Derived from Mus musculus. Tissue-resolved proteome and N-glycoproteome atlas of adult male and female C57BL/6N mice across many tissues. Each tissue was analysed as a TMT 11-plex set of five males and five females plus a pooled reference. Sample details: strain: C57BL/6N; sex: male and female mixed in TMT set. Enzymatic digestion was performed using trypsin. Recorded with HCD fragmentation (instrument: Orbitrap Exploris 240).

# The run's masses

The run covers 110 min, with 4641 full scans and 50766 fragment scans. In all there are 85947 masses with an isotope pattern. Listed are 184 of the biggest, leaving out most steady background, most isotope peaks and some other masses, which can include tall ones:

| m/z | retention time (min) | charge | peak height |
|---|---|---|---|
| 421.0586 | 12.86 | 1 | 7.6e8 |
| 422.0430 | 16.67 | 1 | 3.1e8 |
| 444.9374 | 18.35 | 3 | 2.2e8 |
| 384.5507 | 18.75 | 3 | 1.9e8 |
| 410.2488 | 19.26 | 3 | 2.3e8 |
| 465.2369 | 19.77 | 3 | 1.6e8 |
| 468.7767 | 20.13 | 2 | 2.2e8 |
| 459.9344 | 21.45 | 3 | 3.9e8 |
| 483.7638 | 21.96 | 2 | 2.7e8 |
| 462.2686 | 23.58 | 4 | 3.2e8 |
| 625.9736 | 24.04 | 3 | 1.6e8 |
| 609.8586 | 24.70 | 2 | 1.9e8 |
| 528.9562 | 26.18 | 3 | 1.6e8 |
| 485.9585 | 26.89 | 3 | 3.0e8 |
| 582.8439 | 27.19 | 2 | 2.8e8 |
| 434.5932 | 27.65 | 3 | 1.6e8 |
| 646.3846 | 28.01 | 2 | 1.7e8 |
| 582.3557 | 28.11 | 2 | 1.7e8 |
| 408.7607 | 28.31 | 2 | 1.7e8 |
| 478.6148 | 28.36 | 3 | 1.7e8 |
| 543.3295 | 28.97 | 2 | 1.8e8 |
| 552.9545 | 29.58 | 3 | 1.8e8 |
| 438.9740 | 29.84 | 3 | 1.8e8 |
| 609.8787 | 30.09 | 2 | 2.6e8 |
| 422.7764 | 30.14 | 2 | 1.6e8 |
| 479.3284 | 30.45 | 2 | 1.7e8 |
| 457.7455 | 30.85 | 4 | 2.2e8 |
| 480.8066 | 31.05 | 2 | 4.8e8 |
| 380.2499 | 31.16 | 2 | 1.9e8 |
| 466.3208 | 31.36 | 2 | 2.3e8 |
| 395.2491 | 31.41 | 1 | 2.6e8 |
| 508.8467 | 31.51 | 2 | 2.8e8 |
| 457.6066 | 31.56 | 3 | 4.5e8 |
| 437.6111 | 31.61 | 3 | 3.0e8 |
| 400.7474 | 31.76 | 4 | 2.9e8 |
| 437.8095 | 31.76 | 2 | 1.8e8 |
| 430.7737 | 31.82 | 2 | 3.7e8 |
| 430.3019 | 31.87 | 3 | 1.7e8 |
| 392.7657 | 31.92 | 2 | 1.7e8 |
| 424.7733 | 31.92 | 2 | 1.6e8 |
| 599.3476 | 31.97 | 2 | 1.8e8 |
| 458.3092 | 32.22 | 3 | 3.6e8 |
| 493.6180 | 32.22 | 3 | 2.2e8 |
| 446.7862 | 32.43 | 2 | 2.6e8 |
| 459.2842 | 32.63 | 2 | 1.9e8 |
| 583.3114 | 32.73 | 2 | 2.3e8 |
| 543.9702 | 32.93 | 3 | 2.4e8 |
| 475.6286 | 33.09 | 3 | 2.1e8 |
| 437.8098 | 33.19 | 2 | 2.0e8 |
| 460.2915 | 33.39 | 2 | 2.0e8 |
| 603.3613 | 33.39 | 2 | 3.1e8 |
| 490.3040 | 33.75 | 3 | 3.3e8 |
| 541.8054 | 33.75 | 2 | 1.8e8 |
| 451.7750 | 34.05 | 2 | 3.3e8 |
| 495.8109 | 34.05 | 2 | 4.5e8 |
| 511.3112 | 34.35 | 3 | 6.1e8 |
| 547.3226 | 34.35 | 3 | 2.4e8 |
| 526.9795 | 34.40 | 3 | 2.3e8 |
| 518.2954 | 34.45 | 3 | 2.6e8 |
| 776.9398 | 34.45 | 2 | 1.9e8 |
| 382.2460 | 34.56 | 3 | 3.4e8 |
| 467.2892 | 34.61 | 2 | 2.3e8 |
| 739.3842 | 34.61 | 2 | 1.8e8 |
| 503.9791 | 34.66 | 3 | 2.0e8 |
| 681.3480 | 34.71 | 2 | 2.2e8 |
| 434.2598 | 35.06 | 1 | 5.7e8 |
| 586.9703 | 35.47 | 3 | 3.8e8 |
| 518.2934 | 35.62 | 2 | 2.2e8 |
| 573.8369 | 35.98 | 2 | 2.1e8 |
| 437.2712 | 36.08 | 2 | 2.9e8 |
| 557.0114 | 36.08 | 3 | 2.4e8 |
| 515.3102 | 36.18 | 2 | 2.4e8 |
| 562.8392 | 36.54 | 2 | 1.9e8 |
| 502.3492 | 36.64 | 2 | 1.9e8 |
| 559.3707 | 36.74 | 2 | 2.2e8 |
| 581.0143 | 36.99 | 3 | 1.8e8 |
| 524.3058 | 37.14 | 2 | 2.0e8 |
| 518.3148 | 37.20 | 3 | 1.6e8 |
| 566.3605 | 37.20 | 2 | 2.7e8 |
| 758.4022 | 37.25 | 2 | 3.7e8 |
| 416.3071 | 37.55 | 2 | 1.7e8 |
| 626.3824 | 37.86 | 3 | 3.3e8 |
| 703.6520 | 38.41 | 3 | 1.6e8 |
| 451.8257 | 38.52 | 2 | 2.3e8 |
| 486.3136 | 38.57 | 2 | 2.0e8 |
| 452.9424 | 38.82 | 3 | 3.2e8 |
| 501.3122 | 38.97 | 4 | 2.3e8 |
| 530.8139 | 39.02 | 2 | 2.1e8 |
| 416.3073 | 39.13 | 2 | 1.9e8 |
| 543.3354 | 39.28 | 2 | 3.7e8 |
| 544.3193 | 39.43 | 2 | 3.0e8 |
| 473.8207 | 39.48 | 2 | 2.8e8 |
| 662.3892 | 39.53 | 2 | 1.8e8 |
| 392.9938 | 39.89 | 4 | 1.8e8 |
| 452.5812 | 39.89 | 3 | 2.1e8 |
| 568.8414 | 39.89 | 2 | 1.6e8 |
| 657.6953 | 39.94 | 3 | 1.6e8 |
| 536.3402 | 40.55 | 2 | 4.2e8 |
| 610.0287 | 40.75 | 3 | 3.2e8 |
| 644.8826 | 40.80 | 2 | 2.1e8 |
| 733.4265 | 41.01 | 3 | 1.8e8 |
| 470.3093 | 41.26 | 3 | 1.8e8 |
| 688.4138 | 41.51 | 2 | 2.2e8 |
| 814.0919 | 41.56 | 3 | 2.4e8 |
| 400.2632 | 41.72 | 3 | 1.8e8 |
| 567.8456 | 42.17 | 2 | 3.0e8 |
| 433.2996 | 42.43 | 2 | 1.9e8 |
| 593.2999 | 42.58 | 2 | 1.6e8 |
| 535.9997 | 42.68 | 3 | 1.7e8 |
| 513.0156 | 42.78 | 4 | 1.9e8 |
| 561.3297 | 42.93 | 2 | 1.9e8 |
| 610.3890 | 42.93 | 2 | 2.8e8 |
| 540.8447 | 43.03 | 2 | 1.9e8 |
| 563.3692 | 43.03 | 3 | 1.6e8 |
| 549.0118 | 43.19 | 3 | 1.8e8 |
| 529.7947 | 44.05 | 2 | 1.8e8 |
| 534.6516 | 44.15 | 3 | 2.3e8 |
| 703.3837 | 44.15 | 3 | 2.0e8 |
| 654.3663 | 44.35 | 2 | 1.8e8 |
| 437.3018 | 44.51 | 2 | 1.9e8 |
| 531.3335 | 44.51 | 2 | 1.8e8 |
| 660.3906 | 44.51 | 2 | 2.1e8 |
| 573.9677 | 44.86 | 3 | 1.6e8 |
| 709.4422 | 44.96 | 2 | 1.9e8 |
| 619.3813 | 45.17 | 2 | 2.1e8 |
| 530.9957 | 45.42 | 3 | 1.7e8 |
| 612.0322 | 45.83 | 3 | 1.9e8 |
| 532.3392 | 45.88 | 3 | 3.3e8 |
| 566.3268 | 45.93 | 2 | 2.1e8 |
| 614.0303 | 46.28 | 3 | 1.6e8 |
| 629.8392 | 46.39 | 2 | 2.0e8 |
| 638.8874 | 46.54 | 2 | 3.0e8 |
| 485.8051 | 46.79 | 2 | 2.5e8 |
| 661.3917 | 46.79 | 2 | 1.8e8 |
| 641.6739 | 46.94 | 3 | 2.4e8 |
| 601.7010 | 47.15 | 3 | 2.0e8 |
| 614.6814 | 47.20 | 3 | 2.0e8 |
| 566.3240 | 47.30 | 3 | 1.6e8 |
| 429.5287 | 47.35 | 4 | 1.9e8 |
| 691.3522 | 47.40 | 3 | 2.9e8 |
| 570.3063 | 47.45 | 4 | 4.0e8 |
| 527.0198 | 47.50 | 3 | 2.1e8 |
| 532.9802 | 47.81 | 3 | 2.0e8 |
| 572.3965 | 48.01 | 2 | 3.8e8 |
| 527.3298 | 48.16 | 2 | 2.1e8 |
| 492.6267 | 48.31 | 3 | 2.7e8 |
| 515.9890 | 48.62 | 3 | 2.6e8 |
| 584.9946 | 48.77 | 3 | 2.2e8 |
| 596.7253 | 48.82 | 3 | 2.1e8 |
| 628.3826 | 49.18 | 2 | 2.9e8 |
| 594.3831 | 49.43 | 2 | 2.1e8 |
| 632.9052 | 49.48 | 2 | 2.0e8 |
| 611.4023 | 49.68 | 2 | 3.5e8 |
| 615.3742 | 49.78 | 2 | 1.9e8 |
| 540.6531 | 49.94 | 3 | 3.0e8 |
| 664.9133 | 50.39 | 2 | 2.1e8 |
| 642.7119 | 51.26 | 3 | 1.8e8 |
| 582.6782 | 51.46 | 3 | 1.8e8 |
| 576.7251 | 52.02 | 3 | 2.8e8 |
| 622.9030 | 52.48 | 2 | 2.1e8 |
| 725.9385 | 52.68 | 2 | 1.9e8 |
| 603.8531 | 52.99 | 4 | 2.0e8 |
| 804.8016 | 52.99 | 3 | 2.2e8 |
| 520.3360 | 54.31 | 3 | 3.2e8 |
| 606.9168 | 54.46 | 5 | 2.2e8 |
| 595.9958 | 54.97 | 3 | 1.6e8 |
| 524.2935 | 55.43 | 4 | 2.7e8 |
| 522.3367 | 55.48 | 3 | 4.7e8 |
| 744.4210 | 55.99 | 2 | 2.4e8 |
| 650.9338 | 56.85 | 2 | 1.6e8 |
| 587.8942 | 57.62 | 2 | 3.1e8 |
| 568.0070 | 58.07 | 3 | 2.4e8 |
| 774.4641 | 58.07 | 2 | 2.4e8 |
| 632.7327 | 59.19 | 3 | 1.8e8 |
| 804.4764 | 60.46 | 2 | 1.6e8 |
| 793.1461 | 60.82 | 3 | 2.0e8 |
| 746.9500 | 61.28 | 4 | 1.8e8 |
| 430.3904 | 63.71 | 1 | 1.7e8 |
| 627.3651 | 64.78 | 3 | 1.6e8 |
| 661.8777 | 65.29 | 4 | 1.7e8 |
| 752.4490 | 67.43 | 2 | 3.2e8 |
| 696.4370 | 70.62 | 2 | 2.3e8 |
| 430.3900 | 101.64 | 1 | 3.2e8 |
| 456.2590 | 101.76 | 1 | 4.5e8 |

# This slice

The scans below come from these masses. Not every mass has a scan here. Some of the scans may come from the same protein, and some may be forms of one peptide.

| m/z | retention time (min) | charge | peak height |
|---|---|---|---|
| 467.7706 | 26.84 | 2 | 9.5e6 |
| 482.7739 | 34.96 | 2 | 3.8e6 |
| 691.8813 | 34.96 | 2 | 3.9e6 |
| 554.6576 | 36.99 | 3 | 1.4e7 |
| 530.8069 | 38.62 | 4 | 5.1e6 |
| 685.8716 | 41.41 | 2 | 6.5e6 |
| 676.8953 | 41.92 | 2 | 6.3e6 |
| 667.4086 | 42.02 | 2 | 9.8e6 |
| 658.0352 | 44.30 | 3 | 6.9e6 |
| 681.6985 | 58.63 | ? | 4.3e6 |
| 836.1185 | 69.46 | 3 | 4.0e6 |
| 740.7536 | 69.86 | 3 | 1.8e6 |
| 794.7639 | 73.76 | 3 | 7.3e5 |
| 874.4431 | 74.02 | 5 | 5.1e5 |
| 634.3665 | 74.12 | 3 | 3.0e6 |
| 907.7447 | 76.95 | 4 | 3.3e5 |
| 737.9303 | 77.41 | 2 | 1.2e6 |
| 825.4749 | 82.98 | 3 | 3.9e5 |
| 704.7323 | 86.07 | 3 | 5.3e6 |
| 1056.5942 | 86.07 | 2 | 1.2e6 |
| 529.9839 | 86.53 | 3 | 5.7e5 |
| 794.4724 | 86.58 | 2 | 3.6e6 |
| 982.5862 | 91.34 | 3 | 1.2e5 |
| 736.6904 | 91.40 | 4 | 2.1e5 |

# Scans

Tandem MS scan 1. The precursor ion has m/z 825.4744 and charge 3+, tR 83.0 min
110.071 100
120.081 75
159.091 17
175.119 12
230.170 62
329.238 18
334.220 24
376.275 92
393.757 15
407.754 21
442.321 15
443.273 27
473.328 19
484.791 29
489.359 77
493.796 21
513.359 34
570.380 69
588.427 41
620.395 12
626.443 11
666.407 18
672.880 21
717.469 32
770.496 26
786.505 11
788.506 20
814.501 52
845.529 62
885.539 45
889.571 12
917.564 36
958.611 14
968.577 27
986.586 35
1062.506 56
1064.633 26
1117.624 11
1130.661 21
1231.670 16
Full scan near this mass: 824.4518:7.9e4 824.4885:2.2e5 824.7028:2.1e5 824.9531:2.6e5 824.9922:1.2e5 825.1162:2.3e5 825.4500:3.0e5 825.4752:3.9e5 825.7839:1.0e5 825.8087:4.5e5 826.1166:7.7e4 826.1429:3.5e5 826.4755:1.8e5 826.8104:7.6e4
Rank 1: [TMT6plex]-VLAGPFATMNLGDLGAEVIK[TMT6plex], 99%
Protein: Succinyl-CoA:glutarate CoA-transferase (Sugct, Q7TNE1)
Explained peaks: 376.275 -> y1, 489.359 -> y2, 120.081 -> immonium F, 570.380 -> b4, 230.170 -> tag ion, 845.529 -> y6, 814.501 -> b6, 885.539 -> b7, 588.427 -> y3, 986.586 -> b8, 513.359 -> b3, 717.469 -> y4, 968.577 -> b8-18, 770.496 -> y5-18, 1130.661 -> y9, 788.506 -> y5, 329.238 -> b1, 1231.670 -> b10, 442.321 -> b2, 958.611 -> y7, 1117.624 -> b9, 786.505 -> a6
Likely interfering peptide: [TMT6plex]-LLGLSGFFPLHPMMITNAER, 3+, precursor 825.12. Ions: 175.119 -> y1, 626.443 -> b4, 917.564 -> b7, 1062.506 -> y9, 1064.633 -> b8

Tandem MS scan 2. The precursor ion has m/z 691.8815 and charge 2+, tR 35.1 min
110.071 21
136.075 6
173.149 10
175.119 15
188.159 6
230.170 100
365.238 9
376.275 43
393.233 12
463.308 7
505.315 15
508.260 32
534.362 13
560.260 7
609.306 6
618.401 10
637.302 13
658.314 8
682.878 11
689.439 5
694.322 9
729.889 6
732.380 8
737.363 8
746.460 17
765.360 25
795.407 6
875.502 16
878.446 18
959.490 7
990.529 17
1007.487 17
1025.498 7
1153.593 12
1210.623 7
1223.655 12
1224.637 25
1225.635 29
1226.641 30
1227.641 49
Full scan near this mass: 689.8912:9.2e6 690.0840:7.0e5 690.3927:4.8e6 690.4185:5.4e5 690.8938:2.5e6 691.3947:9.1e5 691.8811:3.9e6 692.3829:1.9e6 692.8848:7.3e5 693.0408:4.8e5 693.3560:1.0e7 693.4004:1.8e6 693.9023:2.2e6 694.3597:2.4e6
Rank 1: [TMT6plex]-YDEGAIEK[TMT6plex], 99%
Protein: Succinyl-CoA:glutarate CoA-transferase (Sugct, Q7TNE1)
Explained peaks: 230.170 -> tag ion, 376.275 -> y1, 508.260 -> b2, 765.360 -> b5, 878.446 -> b6, 746.460 -> y5, 1007.487 -> b7, 990.529 -> y7, 875.502 -> y6, 505.315 -> y2, 637.302 -> b3, 393.233 -> b1, 682.878 -> p-18^2, 618.401 -> y3, 694.322 -> b4, 365.238 -> a1, 737.363 -> a5, 609.306 -> a3, 136.075 -> immonium Y, 689.439 -> y4

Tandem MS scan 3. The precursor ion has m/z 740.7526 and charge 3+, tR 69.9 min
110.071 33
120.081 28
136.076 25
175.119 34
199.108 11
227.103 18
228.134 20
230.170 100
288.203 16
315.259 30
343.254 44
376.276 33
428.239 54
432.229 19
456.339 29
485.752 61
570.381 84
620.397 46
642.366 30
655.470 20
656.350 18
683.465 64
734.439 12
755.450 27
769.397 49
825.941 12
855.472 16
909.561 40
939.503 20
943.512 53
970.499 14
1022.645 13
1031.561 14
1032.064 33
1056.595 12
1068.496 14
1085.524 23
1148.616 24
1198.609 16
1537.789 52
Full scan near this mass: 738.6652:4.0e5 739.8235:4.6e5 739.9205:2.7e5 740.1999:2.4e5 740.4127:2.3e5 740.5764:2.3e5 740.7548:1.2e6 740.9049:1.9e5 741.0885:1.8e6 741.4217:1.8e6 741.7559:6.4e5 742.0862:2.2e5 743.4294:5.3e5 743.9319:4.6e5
Rank 1: [TMT6plex]-ILNLPELIDDC[Carbamidomethyl]K[TMT6plex]YR, 99%
Protein: Succinyl-CoA:glutarate CoA-transferase (Sugct, Q7TNE1)
Explained peaks: 230.170 -> tag ion, 570.381 -> b3, 683.465 -> b4, 485.752 -> y5^2, 428.239 -> y4^2, 1537.789 -> y10, 769.397 -> y10^2, 343.254 -> b1, 909.561 -> b6, 175.119 -> y1, 315.259 -> a1, 456.339 -> b2, 136.076 -> immonium Y, 1085.524 -> y6, 655.470 -> a4, 228.134 -> int(LN), 939.503 -> y13^2, 656.350 -> y8^2, 227.103 -> int(PE), 855.472 -> y4, 1198.609 -> y7, 970.499 -> y5, 1068.496 -> y6-17, 1022.645 -> b7, 825.941 -> y11^2, 199.108 -> int(PE-28)

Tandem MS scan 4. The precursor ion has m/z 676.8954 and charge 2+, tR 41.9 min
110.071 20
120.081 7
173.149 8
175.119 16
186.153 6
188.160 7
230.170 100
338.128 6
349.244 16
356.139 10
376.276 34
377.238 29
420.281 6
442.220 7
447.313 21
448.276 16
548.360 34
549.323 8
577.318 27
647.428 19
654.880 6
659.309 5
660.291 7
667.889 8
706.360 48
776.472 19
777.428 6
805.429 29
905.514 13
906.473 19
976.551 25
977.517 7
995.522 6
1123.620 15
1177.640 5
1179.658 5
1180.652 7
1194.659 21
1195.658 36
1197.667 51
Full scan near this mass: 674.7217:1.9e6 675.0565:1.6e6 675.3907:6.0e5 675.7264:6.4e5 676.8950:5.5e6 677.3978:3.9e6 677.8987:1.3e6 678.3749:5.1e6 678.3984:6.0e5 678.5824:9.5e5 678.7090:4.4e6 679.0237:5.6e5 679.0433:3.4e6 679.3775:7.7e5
Rank 1: [TMT6plex]-FAEEVTAK[TMT6plex], 99%
Protein: Succinyl-CoA:glutarate CoA-transferase (Sugct, Q7TNE1)
Explained peaks: 230.170 -> tag ion, 706.360 -> b4, 548.360 -> y3, 376.276 -> y1, 805.429 -> b5, 377.238 -> b1, 577.318 -> b3, 976.551 -> y7, 447.313 -> y2, 776.472 -> y5, 906.473 -> b6, 647.428 -> y4, 448.276 -> b2, 349.244 -> a1, 905.514 -> y6, 667.889 -> p-18^2, 549.323 -> a3, 977.517 -> b7, 120.081 -> immonium F, 420.281 -> a2

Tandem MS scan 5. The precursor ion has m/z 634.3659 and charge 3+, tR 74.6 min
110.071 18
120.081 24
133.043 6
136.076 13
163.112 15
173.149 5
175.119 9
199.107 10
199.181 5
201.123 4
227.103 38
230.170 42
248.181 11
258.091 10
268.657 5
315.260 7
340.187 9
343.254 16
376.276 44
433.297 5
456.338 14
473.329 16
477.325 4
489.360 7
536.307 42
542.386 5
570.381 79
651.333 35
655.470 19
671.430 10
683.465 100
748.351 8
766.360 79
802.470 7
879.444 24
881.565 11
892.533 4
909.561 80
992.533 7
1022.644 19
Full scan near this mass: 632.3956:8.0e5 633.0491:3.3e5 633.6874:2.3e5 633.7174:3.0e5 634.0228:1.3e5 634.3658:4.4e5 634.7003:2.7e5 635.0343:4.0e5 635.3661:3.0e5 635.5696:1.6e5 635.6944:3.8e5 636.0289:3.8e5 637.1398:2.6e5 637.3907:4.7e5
Against scan 3, this peptide measures about 319.16 Da lighter. Shared peaks include that scan's b1, b2, b3, b4, b6 and b7. Shifted by that mass, divided by the ion's charge: that scan's y4 to 536.307 (y2 here), y4^2 to 268.657 (y2^2 here), y5 to 651.333 (y3 here), y6 to 766.360 (y4 here), y7 to 879.444 (y5 here).
Rank 1: [TMT6plex]-ILNLPELIDDC[Carbamidomethyl]K[TMT6plex], 99%
Protein: Succinyl-CoA:glutarate CoA-transferase (Sugct, Q7TNE1)
Explained peaks: 683.465 -> b4, 909.561 -> b6, 570.381 -> b3, 766.360 -> y4, 376.276 -> y1, 536.307 -> y2, 230.170 -> tag ion, 227.103 -> int(PE), 651.333 -> y3, 879.444 -> y5, 1022.644 -> b7, 655.470 -> a4, 343.254 -> b1, 456.338 -> b2, 881.565 -> a6, 199.107 -> int(PE-28), 340.187 -> int(LPE), 748.351 -> y4-18, 315.260 -> a1, 992.533 -> y6, 133.043 -> immonium C(cam), 542.386 -> a3, 268.657 -> y2^2, 892.533 -> b6-17

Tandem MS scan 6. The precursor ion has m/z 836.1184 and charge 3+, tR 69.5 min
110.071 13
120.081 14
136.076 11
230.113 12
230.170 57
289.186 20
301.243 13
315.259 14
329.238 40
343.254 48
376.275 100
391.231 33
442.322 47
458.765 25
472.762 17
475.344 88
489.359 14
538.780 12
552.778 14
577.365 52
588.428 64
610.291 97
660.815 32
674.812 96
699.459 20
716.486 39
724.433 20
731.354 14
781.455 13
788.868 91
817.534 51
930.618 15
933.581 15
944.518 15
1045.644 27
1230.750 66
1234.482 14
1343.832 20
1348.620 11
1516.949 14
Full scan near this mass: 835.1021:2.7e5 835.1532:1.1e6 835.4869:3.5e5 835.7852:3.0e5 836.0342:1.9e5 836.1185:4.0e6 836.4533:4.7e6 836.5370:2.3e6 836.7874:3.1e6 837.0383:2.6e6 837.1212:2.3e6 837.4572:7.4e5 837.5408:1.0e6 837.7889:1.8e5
Rank 1: [TMT6plex]-IPHFGYC[Carbamidomethyl]DEIDLTQLVK[TMT6plex], 99%
Protein: Lipoamide acyltransferase component of branched-chain alpha-keto acid dehydrogenase complex, mitochondrial (Dbt, P53395)
Explained peaks: 376.275 -> y1, 610.291 -> b8^2, 674.812 -> b9^2, 788.868 -> b11^2, 475.344 -> y2, 588.428 -> y3, 230.170 -> tag ion, 577.365 -> b3, 817.534 -> y5, 343.254 -> b1, 716.486 -> y4, 391.231 -> b5^2, 1045.644 -> y7, 699.459 -> y4-17, 724.433 -> b4, 289.186 -> b3^2, 472.762 -> b6^2, 930.618 -> y6, 944.518 -> b6, 731.354 -> b10^2, 552.778 -> b7^2, 120.081 -> immonium F, 315.259 -> a1, 781.455 -> b5, 110.071 -> immonium H, 230.113 -> int(TQ), 1348.620 -> b9, 136.076 -> immonium Y

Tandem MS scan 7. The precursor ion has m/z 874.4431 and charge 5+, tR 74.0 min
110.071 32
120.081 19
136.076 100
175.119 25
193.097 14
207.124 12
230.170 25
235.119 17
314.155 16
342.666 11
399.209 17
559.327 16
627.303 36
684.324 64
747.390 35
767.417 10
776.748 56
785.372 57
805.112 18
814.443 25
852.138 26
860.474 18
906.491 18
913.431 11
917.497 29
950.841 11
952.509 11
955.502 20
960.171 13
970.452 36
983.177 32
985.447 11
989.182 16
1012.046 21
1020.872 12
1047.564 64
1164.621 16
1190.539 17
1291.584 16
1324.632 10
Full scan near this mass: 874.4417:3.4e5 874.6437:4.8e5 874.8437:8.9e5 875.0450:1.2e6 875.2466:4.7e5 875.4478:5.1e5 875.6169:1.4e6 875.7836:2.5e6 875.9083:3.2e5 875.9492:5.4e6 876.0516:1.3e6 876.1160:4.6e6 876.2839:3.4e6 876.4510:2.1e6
Rank 1: [TMT6plex]-LSEMGLGYEDIDK[TMT6plex]IAPHIIYC[Carbamidomethyl]SITGYGQTGPMSHR, 99%
Protein: Succinyl-CoA:glutarate CoA-transferase (Sugct, Q7TNE1)
Explained peaks: 136.076 -> immonium Y, 684.324 -> y6, 1047.564 -> b15^2, 785.372 -> y7, 776.748 -> b17^3, 970.452 -> y9, 627.303 -> y5, 747.390 -> b5, 110.071 -> immonium H, 917.497 -> b7, 852.138 -> b19^3, 230.170 -> tag ion, 175.119 -> y1, 814.443 -> b18^3, 1012.046 -> b14^2, 955.502 -> b13^2, 906.491 -> b20^3, 860.474 -> b6, 235.119 -> int(PH), 399.209 -> y3, 1190.539 -> y11, 1291.584 -> y12, 1164.621 -> b17^2, 314.155 -> y5^2, 559.327 -> b3, 207.124 -> int(PH-28), 342.666 -> y6^2, 913.431 -> y8, 1324.632 -> b10

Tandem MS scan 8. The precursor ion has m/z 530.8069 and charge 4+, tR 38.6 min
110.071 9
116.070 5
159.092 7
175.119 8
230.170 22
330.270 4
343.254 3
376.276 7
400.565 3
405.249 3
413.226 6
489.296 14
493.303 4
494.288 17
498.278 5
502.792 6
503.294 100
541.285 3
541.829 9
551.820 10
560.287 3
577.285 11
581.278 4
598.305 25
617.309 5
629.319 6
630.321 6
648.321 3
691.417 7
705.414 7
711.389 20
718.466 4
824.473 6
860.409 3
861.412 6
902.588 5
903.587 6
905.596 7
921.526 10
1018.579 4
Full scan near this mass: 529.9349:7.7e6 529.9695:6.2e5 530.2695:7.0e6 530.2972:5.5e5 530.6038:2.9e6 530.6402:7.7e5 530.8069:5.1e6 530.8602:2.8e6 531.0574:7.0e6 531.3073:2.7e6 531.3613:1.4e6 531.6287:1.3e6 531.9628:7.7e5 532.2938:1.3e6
Rank 1: [TMT6plex]-MSEAK[TMT6plex]PPPLLGQHTR, 99%
Protein: Succinyl-CoA:glutarate CoA-transferase (Sugct, Q7TNE1)
Explained peaks: 503.294 -> b5^2, 598.305 -> y5, 230.170 -> tag ion, 711.389 -> y6, 494.288 -> b5-18^2, 577.285 -> b3, 921.526 -> y8, 551.820 -> b6^2, 110.071 -> immonium H, 175.119 -> y1, 705.414 -> b9^2, 413.226 -> y3, 824.473 -> y7, 1018.579 -> y9, 581.278 -> y5-17, 405.249 -> int(PPPL), 541.285 -> y4, 648.321 -> b4

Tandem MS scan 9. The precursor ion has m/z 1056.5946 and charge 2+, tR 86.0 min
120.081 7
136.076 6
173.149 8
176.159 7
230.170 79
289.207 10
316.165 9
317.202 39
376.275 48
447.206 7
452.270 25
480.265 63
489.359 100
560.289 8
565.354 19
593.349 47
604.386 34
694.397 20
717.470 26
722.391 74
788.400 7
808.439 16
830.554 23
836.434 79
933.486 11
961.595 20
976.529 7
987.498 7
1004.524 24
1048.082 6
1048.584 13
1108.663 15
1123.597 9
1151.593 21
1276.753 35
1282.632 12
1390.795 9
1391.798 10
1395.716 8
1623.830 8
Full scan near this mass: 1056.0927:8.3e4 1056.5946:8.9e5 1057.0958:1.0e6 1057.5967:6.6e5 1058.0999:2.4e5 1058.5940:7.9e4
Rank 1: [TMT6plex]-SYLENPAFMLLDLK[TMT6plex], 99%
Protein: Lipoamide acyltransferase component of branched-chain alpha-keto acid dehydrogenase complex, mitochondrial (Dbt, P53395)
Explained peaks: 489.359 -> y2, 230.170 -> tag ion, 836.434 -> b5, 722.391 -> b4, 480.265 -> b2, 376.275 -> y1, 593.349 -> b3, 317.202 -> b1, 1276.753 -> y9, 604.386 -> y3, 717.470 -> y4, 452.270 -> a2, 1004.524 -> b7, 830.554 -> y5, 1151.593 -> b8, 961.595 -> y6, 694.397 -> a4, 565.354 -> a3, 808.439 -> a5, 1108.663 -> y7, 1048.584 -> p-17^2 isotope, 1282.632 -> b9, 933.486 -> b6, 289.207 -> a1, 1391.798 -> y10 isotope, 316.165 -> int(PAF), 1390.795 -> y10, 1123.597 -> a8, 1395.716 -> b10, 1623.830 -> b12, 560.289 -> int(PAFML), 447.206 -> int(PAFM), 120.081 -> immonium F, 987.498 -> b7-17, 976.529 -> a7, 136.076 -> immonium Y, 1048.082 -> p-17^2

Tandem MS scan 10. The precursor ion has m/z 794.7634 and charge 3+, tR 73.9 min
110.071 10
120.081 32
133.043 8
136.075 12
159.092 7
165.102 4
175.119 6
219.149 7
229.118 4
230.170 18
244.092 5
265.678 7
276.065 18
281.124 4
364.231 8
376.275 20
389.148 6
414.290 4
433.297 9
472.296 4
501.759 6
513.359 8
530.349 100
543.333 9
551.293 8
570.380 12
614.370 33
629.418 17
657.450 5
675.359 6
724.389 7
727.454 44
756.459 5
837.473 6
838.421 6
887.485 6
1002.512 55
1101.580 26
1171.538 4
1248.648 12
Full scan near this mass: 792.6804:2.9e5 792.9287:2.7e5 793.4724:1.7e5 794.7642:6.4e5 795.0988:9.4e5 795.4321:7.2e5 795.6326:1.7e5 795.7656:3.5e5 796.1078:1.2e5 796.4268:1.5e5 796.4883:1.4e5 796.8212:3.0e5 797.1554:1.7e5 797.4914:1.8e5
Rank 1: [TMT6plex]-ELAAIC[Carbamidomethyl]DVFVENYVPGK[TMT6plex], 99%
Protein: Succinyl-CoA:glutarate CoA-transferase (Sugct, Q7TNE1)
Explained peaks: 530.349 -> y3, 1002.512 -> b7, 727.454 -> b5, 614.370 -> b4, 120.081 -> immonium F, 1101.580 -> b8, 376.275 -> y1, 230.170 -> tag ion, 276.065 -> int(C[Carbamidomethyl]D), 629.418 -> y4, 1248.648 -> b9, 136.075 -> immonium Y, 543.333 -> b3, 433.297 -> y2, 133.043 -> immonium C(cam), 265.678 -> y3^2, 389.148 -> int(IC[Carbamidomethyl]D), 887.485 -> b6, 675.359 -> y16^3, 244.092 -> int(EN), 472.296 -> b2, 229.118 -> int(VE)

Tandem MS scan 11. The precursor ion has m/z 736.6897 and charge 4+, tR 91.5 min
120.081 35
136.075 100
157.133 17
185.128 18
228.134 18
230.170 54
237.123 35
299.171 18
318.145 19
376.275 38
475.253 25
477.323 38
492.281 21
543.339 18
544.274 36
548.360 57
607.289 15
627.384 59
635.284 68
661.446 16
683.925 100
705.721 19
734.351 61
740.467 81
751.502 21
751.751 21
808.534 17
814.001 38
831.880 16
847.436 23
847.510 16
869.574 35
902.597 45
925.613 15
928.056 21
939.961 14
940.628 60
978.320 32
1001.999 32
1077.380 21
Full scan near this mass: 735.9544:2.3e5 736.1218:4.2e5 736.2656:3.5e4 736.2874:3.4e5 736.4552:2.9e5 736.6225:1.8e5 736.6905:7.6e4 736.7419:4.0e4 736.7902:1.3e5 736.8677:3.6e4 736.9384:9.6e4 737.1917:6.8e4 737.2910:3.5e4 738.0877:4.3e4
Rank 1: [TMT6plex]-LAK[TMT6plex]ENAPAIIFIDEIDAIATK[TMT6plex], 99%
Protein: 26S proteasome regulatory subunit 6B (Psmc4, P54775)
Explained peaks: 683.925 -> b9^2, 740.467 -> b10^2, 627.384 -> b8^2, 548.360 -> y3, 230.170 -> tag ion, 814.001 -> b11^2, 376.275 -> y1, 477.323 -> y2, 120.081 -> immonium F, 928.056 -> b13^2, 543.339 -> b6^2, 661.446 -> y4, 847.510 -> y6

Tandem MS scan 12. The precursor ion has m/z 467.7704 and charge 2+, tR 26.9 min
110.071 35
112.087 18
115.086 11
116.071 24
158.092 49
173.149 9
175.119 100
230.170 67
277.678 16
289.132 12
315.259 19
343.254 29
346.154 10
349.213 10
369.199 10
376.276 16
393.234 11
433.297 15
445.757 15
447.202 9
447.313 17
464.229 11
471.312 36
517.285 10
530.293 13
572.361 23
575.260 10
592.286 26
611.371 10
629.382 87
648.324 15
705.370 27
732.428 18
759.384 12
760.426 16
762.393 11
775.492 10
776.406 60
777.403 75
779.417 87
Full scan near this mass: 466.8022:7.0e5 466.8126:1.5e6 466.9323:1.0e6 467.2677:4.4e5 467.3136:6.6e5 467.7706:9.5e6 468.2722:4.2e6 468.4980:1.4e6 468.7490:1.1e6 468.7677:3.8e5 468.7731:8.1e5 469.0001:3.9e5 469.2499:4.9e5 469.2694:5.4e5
Rank 1: [TMT6plex]-LAGMTGR, 65%
Protein: Mitochondrial inner membrane m-AAA protease component paraplegin (Spg7, Q3ULF4), if the peptide is right
Explained peaks: 175.119 -> y1, 230.170 -> tag ion, 158.092 -> y1-17, 471.312 -> b3, 343.254 -> b1, 592.286 -> y6, 315.259 -> a1, 112.087 -> immonium R-17, 732.428 -> a6, 760.426 -> b6, 464.229 -> y4, 575.260 -> y6-17, 447.202 -> y4-17

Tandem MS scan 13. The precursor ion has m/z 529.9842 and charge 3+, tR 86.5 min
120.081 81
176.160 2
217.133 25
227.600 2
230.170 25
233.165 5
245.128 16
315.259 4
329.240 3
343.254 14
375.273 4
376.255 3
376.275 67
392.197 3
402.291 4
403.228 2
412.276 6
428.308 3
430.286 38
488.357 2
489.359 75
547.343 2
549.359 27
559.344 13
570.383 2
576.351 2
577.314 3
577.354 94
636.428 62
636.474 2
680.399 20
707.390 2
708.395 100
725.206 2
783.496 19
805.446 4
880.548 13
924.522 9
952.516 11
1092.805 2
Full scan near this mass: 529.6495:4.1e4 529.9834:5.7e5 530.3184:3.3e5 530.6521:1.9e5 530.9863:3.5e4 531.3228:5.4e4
Rank 1: [TMT6plex]-LSFMPFFLK[TMT6plex], 99%
Protein: Lipoamide acyltransferase component of branched-chain alpha-keto acid dehydrogenase complex, mitochondrial (Dbt, P53395)
Explained peaks: 708.395 -> b4, 577.354 -> b3, 120.081 -> immonium F, 489.359 -> y2, 376.275 -> y1, 636.428 -> y3, 430.286 -> b2, 549.359 -> a3, 230.170 -> tag ion, 217.133 -> int(PF-28), 680.399 -> a4, 783.496 -> y4, 245.128 -> int(PF), 343.254 -> b1, 559.344 -> b3-18, 880.548 -> y5, 952.516 -> b6, 924.522 -> a6, 412.276 -> b2-18, 402.291 -> a2, 315.259 -> a1, 805.446 -> b5, 392.197 -> int(PFF)

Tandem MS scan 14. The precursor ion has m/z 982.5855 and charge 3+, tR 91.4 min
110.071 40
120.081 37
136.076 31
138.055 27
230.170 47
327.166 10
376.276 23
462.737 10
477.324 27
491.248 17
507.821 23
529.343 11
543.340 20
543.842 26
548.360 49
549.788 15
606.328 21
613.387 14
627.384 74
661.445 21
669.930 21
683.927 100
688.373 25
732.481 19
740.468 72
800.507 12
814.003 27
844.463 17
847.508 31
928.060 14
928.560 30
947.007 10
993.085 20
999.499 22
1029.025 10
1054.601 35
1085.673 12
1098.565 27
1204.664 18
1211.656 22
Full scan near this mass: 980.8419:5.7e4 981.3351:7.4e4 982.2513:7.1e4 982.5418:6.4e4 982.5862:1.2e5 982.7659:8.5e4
Rank 1: [TMT6plex]-LAK[TMT6plex]ENAPAIIFIDEIDAIATK[TMT6plex] at M+2, 99%
Protein: 26S proteasome regulatory subunit 6B (Psmc4, P54775)
Explained peaks: 683.927 -> b9^2, 627.384 -> b8^2, 740.468 -> b10^2, 548.360 -> y3, 230.170 -> tag ion, 120.081 -> immonium F, 847.508 -> y6, 928.560 -> b13^2 isotope, 477.324 -> y2, 814.003 -> b11^2, 543.842 -> b6^2 isotope, 507.821 -> b5^2, 376.276 -> y1, 661.445 -> y4, 543.340 -> b6^2, 732.481 -> y5, 1204.664 -> y9, 928.060 -> b13^2, 1085.673 -> b6

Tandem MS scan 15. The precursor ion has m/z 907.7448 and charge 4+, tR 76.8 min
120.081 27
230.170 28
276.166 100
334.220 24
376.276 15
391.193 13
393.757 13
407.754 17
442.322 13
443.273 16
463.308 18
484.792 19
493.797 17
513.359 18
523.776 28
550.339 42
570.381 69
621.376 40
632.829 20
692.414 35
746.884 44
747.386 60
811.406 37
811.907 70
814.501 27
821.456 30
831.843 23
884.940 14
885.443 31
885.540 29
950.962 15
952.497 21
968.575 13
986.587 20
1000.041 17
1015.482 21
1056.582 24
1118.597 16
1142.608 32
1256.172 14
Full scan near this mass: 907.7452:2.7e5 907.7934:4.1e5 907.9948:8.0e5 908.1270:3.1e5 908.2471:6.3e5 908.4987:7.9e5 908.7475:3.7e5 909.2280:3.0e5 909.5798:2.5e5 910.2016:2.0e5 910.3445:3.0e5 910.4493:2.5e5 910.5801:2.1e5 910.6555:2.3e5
Against scan 1, the neutral mass is about 1153.55 Da heavier. The peaks in common include that scan's b2, b3, b4, b6, b7 and b8.
Rank 1: [TMT6plex]-VLAGPFATMNLGDLGAEVIK[TMT6plex]VERPGAGDDTR, 90%
Protein: Succinyl-CoA:glutarate CoA-transferase (Sugct, Q7TNE1)
Explained peaks: 276.166 -> y2, 570.381 -> b4, 1142.608 -> y20^2, 885.540 -> b7, 230.170 -> tag ion, 120.081 -> immonium F, 814.501 -> b6, 1056.582 -> y18^2, 986.587 -> b8, 513.359 -> b3, 1000.041 -> y17^2, 1256.172 -> y22^2, 391.193 -> y3, 968.575 -> b8-18, 442.322 -> b2
Likely interfering peptide: [TMT6plex]-VRGPEYDAFLDEFMEAASSK[TMT6plex], 3+, precursor 907.46. Ions: 376.276 -> y1, 463.308 -> y2, 550.339 -> y3, 621.376 -> y4, 692.414 -> y5, 821.456 -> y6, 952.497 -> y7

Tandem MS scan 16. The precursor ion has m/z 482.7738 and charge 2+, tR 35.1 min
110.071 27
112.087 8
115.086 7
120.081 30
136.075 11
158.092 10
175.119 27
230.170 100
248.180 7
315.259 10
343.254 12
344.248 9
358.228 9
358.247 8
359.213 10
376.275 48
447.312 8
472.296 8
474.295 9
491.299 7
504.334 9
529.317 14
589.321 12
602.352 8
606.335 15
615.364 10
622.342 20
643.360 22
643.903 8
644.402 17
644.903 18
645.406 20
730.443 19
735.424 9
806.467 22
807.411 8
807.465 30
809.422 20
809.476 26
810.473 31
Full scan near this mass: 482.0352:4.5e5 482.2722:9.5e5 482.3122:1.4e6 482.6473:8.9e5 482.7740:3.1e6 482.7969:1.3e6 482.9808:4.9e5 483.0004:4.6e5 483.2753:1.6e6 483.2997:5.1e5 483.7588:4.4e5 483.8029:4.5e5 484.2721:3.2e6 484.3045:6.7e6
Rank 1: [TMT6plex]-ELGGGFR, 99%
Protein: Translocator protein 2 (Tspo2, Q9CRZ8)
Explained peaks: 230.170 -> tag ion, 120.081 -> immonium F, 175.119 -> y1, 643.360 -> b5, 606.335 -> y6, 529.317 -> b3, 359.213 -> b1, 158.092 -> y1-17, 615.364 -> a5, 472.296 -> b2, 112.087 -> immonium R-17

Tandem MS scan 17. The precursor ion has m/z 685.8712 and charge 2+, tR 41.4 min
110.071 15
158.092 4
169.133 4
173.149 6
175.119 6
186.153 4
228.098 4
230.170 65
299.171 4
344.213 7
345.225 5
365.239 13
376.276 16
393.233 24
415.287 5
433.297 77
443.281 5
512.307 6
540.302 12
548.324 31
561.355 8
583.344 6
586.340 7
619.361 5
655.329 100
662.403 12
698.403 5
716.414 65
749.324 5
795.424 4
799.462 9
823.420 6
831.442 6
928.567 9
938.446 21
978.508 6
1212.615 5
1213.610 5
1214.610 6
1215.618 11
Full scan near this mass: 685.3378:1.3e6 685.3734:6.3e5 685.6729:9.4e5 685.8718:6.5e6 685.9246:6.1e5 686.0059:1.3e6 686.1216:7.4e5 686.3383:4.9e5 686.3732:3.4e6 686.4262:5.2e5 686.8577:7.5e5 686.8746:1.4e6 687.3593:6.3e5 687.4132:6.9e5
Rank 1: no peptide assigned

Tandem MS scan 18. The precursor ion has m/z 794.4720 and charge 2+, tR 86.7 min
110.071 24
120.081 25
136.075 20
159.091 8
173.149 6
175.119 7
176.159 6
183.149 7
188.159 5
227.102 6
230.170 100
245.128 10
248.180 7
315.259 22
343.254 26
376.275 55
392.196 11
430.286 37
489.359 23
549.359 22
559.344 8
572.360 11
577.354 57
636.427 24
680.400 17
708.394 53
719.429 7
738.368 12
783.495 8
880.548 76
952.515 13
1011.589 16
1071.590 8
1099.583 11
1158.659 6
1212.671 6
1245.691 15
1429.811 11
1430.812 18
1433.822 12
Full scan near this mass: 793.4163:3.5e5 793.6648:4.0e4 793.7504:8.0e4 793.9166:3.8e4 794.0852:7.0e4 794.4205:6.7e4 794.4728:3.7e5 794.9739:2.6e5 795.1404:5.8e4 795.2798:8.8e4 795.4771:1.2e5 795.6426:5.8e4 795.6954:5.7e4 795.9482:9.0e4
Same neutral mass as scan 13, at another charge and at about the same time. Shared peaks include that scan's b3, b4, b6, y1, y2, y3, y4 and y5.
Rank 1: [TMT6plex]-LSFMPFFLK[TMT6plex], 99%
Protein: Lipoamide acyltransferase component of branched-chain alpha-keto acid dehydrogenase complex, mitochondrial (Dbt, P53395)
Explained peaks: 230.170 -> tag ion, 880.548 -> y5, 577.354 -> b3, 376.275 -> y1, 708.394 -> b4, 430.286 -> b2, 343.254 -> b1, 120.081 -> immonium F, 636.427 -> y3, 489.359 -> y2, 315.259 -> a1, 549.359 -> a3, 680.400 -> a4, 1011.589 -> y6, 1245.691 -> y8, 952.515 -> b6, 1099.583 -> b7, 392.196 -> int(PFF), 245.128 -> int(PF), 783.495 -> y4, 559.344 -> b3-18, 1071.590 -> a7, 1212.671 -> b8, 1158.659 -> y7

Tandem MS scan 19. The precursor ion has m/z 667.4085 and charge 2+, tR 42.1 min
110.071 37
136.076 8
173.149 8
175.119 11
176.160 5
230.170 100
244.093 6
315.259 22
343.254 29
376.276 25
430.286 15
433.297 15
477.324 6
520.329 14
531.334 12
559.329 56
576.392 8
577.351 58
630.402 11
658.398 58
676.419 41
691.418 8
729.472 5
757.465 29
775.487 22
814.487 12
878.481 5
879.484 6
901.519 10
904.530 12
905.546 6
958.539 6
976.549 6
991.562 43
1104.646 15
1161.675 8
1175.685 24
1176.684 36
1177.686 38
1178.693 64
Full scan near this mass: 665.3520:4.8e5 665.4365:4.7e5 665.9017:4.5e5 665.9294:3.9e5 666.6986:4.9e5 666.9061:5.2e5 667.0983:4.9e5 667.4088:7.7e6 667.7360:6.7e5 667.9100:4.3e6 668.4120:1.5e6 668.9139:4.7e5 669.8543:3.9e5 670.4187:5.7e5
Rank 1: [TMT6plex]-LSEVVGSGK[TMT6plex], 99%
Protein: Lipoamide acyltransferase component of branched-chain alpha-keto acid dehydrogenase complex, mitochondrial (Dbt, P53395)
Explained peaks: 230.170 -> tag ion, 577.351 -> y4, 658.398 -> b4, 559.329 -> b3, 991.562 -> y8, 676.419 -> y5, 343.254 -> b1, 757.465 -> b5, 376.276 -> y1, 775.487 -> y6, 315.259 -> a1, 430.286 -> b2, 433.297 -> y2, 520.329 -> y3, 814.487 -> b6, 904.530 -> y7, 531.334 -> a3, 630.402 -> a4, 901.519 -> b7, 958.539 -> b8, 729.472 -> a5

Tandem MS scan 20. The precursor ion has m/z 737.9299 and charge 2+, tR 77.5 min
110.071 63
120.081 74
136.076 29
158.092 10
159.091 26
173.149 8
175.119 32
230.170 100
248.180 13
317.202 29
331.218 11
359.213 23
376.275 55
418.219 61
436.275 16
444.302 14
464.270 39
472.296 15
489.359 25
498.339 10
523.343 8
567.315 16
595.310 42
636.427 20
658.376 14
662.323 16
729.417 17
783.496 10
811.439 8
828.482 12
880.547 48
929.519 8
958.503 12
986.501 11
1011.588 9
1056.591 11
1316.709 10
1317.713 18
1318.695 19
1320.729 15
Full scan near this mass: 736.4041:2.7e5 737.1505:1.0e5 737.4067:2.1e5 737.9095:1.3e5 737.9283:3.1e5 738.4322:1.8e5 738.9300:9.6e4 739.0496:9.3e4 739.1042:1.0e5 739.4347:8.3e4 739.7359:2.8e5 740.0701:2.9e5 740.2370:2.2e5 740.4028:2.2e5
Relative to scan 18, this peptide measures about 113.08 Da lighter. Shared peaks include that scan's y1, y2, y3, y4, y5 and y6. Shifted by that mass: that scan's b2 to 317.202 (b1 here), b3 to 464.270 (b2 here), b4 to 595.310 (b3 here), b7 to 986.501 (b6 here).
Rank 1: [TMT6plex]-SFMPFFLK[TMT6plex], 99%
Protein: Lipoamide acyltransferase component of branched-chain alpha-keto acid dehydrogenase complex, mitochondrial (Dbt, P53395)
Explained peaks: 230.170 -> tag ion, 120.081 -> immonium F, 376.275 -> y1, 880.547 -> y5, 595.310 -> b3, 464.270 -> b2, 317.202 -> b1, 489.359 -> y2, 636.427 -> y3, 729.417 -> p-17^2, 567.315 -> a3, 436.275 -> a2, 958.503 -> a6, 986.501 -> b6, 783.496 -> y4, 1011.588 -> y6

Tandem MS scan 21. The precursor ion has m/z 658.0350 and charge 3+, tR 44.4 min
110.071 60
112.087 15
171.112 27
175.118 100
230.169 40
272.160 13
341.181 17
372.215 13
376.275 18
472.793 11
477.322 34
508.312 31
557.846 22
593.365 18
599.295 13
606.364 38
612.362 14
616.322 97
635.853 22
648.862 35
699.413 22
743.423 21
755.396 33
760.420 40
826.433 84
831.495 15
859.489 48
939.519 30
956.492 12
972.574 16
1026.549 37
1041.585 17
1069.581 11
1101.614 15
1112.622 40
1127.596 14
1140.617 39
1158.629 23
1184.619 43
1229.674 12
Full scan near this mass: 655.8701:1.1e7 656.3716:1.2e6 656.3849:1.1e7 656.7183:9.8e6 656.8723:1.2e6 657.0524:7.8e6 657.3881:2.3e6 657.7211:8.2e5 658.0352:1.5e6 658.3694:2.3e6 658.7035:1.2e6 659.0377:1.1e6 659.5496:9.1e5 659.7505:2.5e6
Rank 1: [TMT6plex]-LLC[Carbamidomethyl]SGVIEQHETK[TMT6plex], 99%
Protein: Succinyl-CoA:glutarate CoA-transferase (Sugct, Q7TNE1)
Explained peaks: 110.071 -> immonium H, 859.489 -> b6, 760.420 -> b5, 230.169 -> tag ion, 606.364 -> y3, 477.322 -> y2, 743.423 -> y4, 376.275 -> y1, 972.574 -> b7, 1101.614 -> b8, 831.495 -> a6, 372.215 -> y4^2, 1229.674 -> b9

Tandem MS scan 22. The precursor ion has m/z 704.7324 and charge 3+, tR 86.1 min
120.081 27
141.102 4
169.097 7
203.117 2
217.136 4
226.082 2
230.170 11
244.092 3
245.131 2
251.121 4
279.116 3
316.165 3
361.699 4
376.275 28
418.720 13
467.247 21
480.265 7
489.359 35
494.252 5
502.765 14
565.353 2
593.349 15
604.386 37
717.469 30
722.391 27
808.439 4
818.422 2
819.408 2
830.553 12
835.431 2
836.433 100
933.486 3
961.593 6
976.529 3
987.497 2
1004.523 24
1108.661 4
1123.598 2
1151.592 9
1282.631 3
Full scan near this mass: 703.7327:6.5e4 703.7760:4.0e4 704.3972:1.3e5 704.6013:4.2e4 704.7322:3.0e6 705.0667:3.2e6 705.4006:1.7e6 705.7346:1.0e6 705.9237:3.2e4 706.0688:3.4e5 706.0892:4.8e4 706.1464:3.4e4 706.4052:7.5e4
The same neutral mass as scan 9, at another charge and at about the same time. Recurring here: scan 9's b9, y1, y2, y3, y4, y5, y6 and y7.
Rank 1: [TMT6plex]-SYLENPAFMLLDLK[TMT6plex], 99%
Protein: Lipoamide acyltransferase component of branched-chain alpha-keto acid dehydrogenase complex, mitochondrial (Dbt, P53395)
Explained peaks: 836.433 -> b5, 604.386 -> y3, 489.359 -> y2, 717.469 -> y4, 376.275 -> y1, 120.081 -> immonium F, 722.391 -> b4, 1004.523 -> b7, 593.349 -> b3, 830.553 -> y5, 230.170 -> tag ion, 1151.592 -> b8, 480.265 -> b2, 169.097 -> int(PA), 961.593 -> y6, 1108.661 -> y7, 808.439 -> a5, 141.102 -> int(PA-28), 217.136 -> int(ML-28), 251.121 -> int(FM-28), 316.165 -> int(PAF), 933.486 -> b6, 244.092 -> int(EN), 1282.631 -> b9, 279.116 -> int(FM), 976.529 -> a7, 1123.598 -> a8, 226.082 -> int(EN-18), 818.422 -> b5-18, 565.353 -> a3, 819.408 -> b5-17, 245.131 -> int(ML), 987.497 -> b7-17

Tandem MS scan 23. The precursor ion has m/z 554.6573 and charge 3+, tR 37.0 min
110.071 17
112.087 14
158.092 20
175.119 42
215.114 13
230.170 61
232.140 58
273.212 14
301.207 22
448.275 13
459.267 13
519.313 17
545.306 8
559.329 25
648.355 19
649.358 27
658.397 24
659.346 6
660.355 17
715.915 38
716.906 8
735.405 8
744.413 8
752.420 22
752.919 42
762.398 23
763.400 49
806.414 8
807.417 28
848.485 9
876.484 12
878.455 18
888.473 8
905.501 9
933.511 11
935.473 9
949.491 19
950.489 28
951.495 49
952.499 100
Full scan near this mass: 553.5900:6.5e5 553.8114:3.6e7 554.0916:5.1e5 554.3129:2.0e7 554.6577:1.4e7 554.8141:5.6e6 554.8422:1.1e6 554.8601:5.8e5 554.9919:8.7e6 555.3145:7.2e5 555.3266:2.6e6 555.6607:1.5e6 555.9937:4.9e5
Compared with scan 19, this peptide measures about 328.15 Da heavier. Recurring here: that scan's b3 and b4. Moved by the same mass: scan 19's y3 to 848.485 (y6 here), y4 to 905.501 (y7 here).
Rank 1: [TMT6plex]-LSEVVGSGK[TMT6plex]DGR, 99%
Protein: Lipoamide acyltransferase component of branched-chain alpha-keto acid dehydrogenase complex, mitochondrial (Dbt, P53395)
Explained peaks: 230.170 -> tag ion, 232.140 -> y2, 175.119 -> y1, 715.915 -> b10^2, 559.329 -> b3, 658.397 -> b4, 158.092 -> y1-17, 660.355 -> y11^2, 112.087 -> immonium R-17, 215.114 -> y2-17, 848.485 -> y6, 905.501 -> y7, 888.473 -> y7-17
Likely interfering peptide: [TMT6plex]-AFAENLGR, 2+, precursor 553.81. Ions: 448.275 -> b2, 459.267 -> y4, 519.313 -> b3, 648.355 -> b4, 659.346 -> y6, 762.398 -> b5, 806.414 -> y7

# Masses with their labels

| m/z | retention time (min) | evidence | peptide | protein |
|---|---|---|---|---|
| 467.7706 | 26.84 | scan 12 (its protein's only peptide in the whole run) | [TMT6plex]-LAGMTGR (uncertain) | Spg7, if the peptide is right (rests on one peptide) |
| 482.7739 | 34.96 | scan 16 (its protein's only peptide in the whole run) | [TMT6plex]-ELGGGFR | Tspo2 (rests on one peptide) |
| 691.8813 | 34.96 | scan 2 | [TMT6plex]-YDEGAIEK[TMT6plex] | Sugct |
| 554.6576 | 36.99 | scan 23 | [TMT6plex]-LSEVVGSGK[TMT6plex]DGR | Dbt |
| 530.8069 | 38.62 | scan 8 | [TMT6plex]-MSEAK[TMT6plex]PPPLLGQHTR | Sugct |
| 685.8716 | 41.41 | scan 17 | not assigned | - |
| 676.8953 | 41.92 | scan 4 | [TMT6plex]-FAEEVTAK[TMT6plex] | Sugct |
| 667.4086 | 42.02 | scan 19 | [TMT6plex]-LSEVVGSGK[TMT6plex] | Dbt |
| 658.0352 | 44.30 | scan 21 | [TMT6plex]-LLC[Carbamidomethyl]SGVIEQHETK[TMT6plex] | Sugct |
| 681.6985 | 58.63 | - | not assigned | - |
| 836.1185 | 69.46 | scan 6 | [TMT6plex]-IPHFGYC[Carbamidomethyl]DEIDLTQLVK[TMT6plex] | Dbt |
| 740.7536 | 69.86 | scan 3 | [TMT6plex]-ILNLPELIDDC[Carbamidomethyl]K[TMT6plex]YR | Sugct |
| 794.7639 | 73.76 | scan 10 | [TMT6plex]-ELAAIC[Carbamidomethyl]DVFVENYVPGK[TMT6plex] | Sugct |
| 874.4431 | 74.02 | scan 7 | [TMT6plex]-LSEMGLGYEDIDK[TMT6plex]IAPHIIYC[Carbamidomethyl]SITGYGQTGPMSHR | Sugct |
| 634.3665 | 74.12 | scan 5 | [TMT6plex]-ILNLPELIDDC[Carbamidomethyl]K[TMT6plex] | Sugct |
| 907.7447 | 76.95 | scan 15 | [TMT6plex]-VLAGPFATMNLGDLGAEVIK[TMT6plex]VERPGAGDDTR | Sugct |
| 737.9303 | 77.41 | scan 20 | [TMT6plex]-SFMPFFLK[TMT6plex] | Dbt |
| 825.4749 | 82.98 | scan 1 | [TMT6plex]-VLAGPFATMNLGDLGAEVIK[TMT6plex] | Sugct |
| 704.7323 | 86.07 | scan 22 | [TMT6plex]-SYLENPAFMLLDLK[TMT6plex] | Dbt |
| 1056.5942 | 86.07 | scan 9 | [TMT6plex]-SYLENPAFMLLDLK[TMT6plex] | Dbt |
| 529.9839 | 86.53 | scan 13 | [TMT6plex]-LSFMPFFLK[TMT6plex] | Dbt |
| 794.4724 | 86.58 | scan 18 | [TMT6plex]-LSFMPFFLK[TMT6plex] | Dbt |
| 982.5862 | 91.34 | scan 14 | [TMT6plex]-LAK[TMT6plex]ENAPAIIFIDEIDAIATK[TMT6plex] at M+2 | Psmc4 |
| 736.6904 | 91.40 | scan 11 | [TMT6plex]-LAK[TMT6plex]ENAPAIIFIDEIDAIATK[TMT6plex] | Psmc4 |

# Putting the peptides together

- Scans 1, 2, 3, 4, 5, 7, 8, 10, 15 and 21: 10 peptides of Succinyl-CoA:glutarate CoA-transferase (Sugct, Q7TNE1). These scans cover residues 50-80, 119-170, 295-308, 328-335, 393-407 and 416-436 of its 436 residues.
- Scans 6, 9, 13, 18, 19, 20, 22 and 23: 6 peptides of Lipoamide acyltransferase component of branched-chain alpha-keto acid dehydrogenase complex, mitochondrial (Dbt, P53395). These scans cover residues 188-199, 273-289, 305-313 and 469-482 of its 482 residues.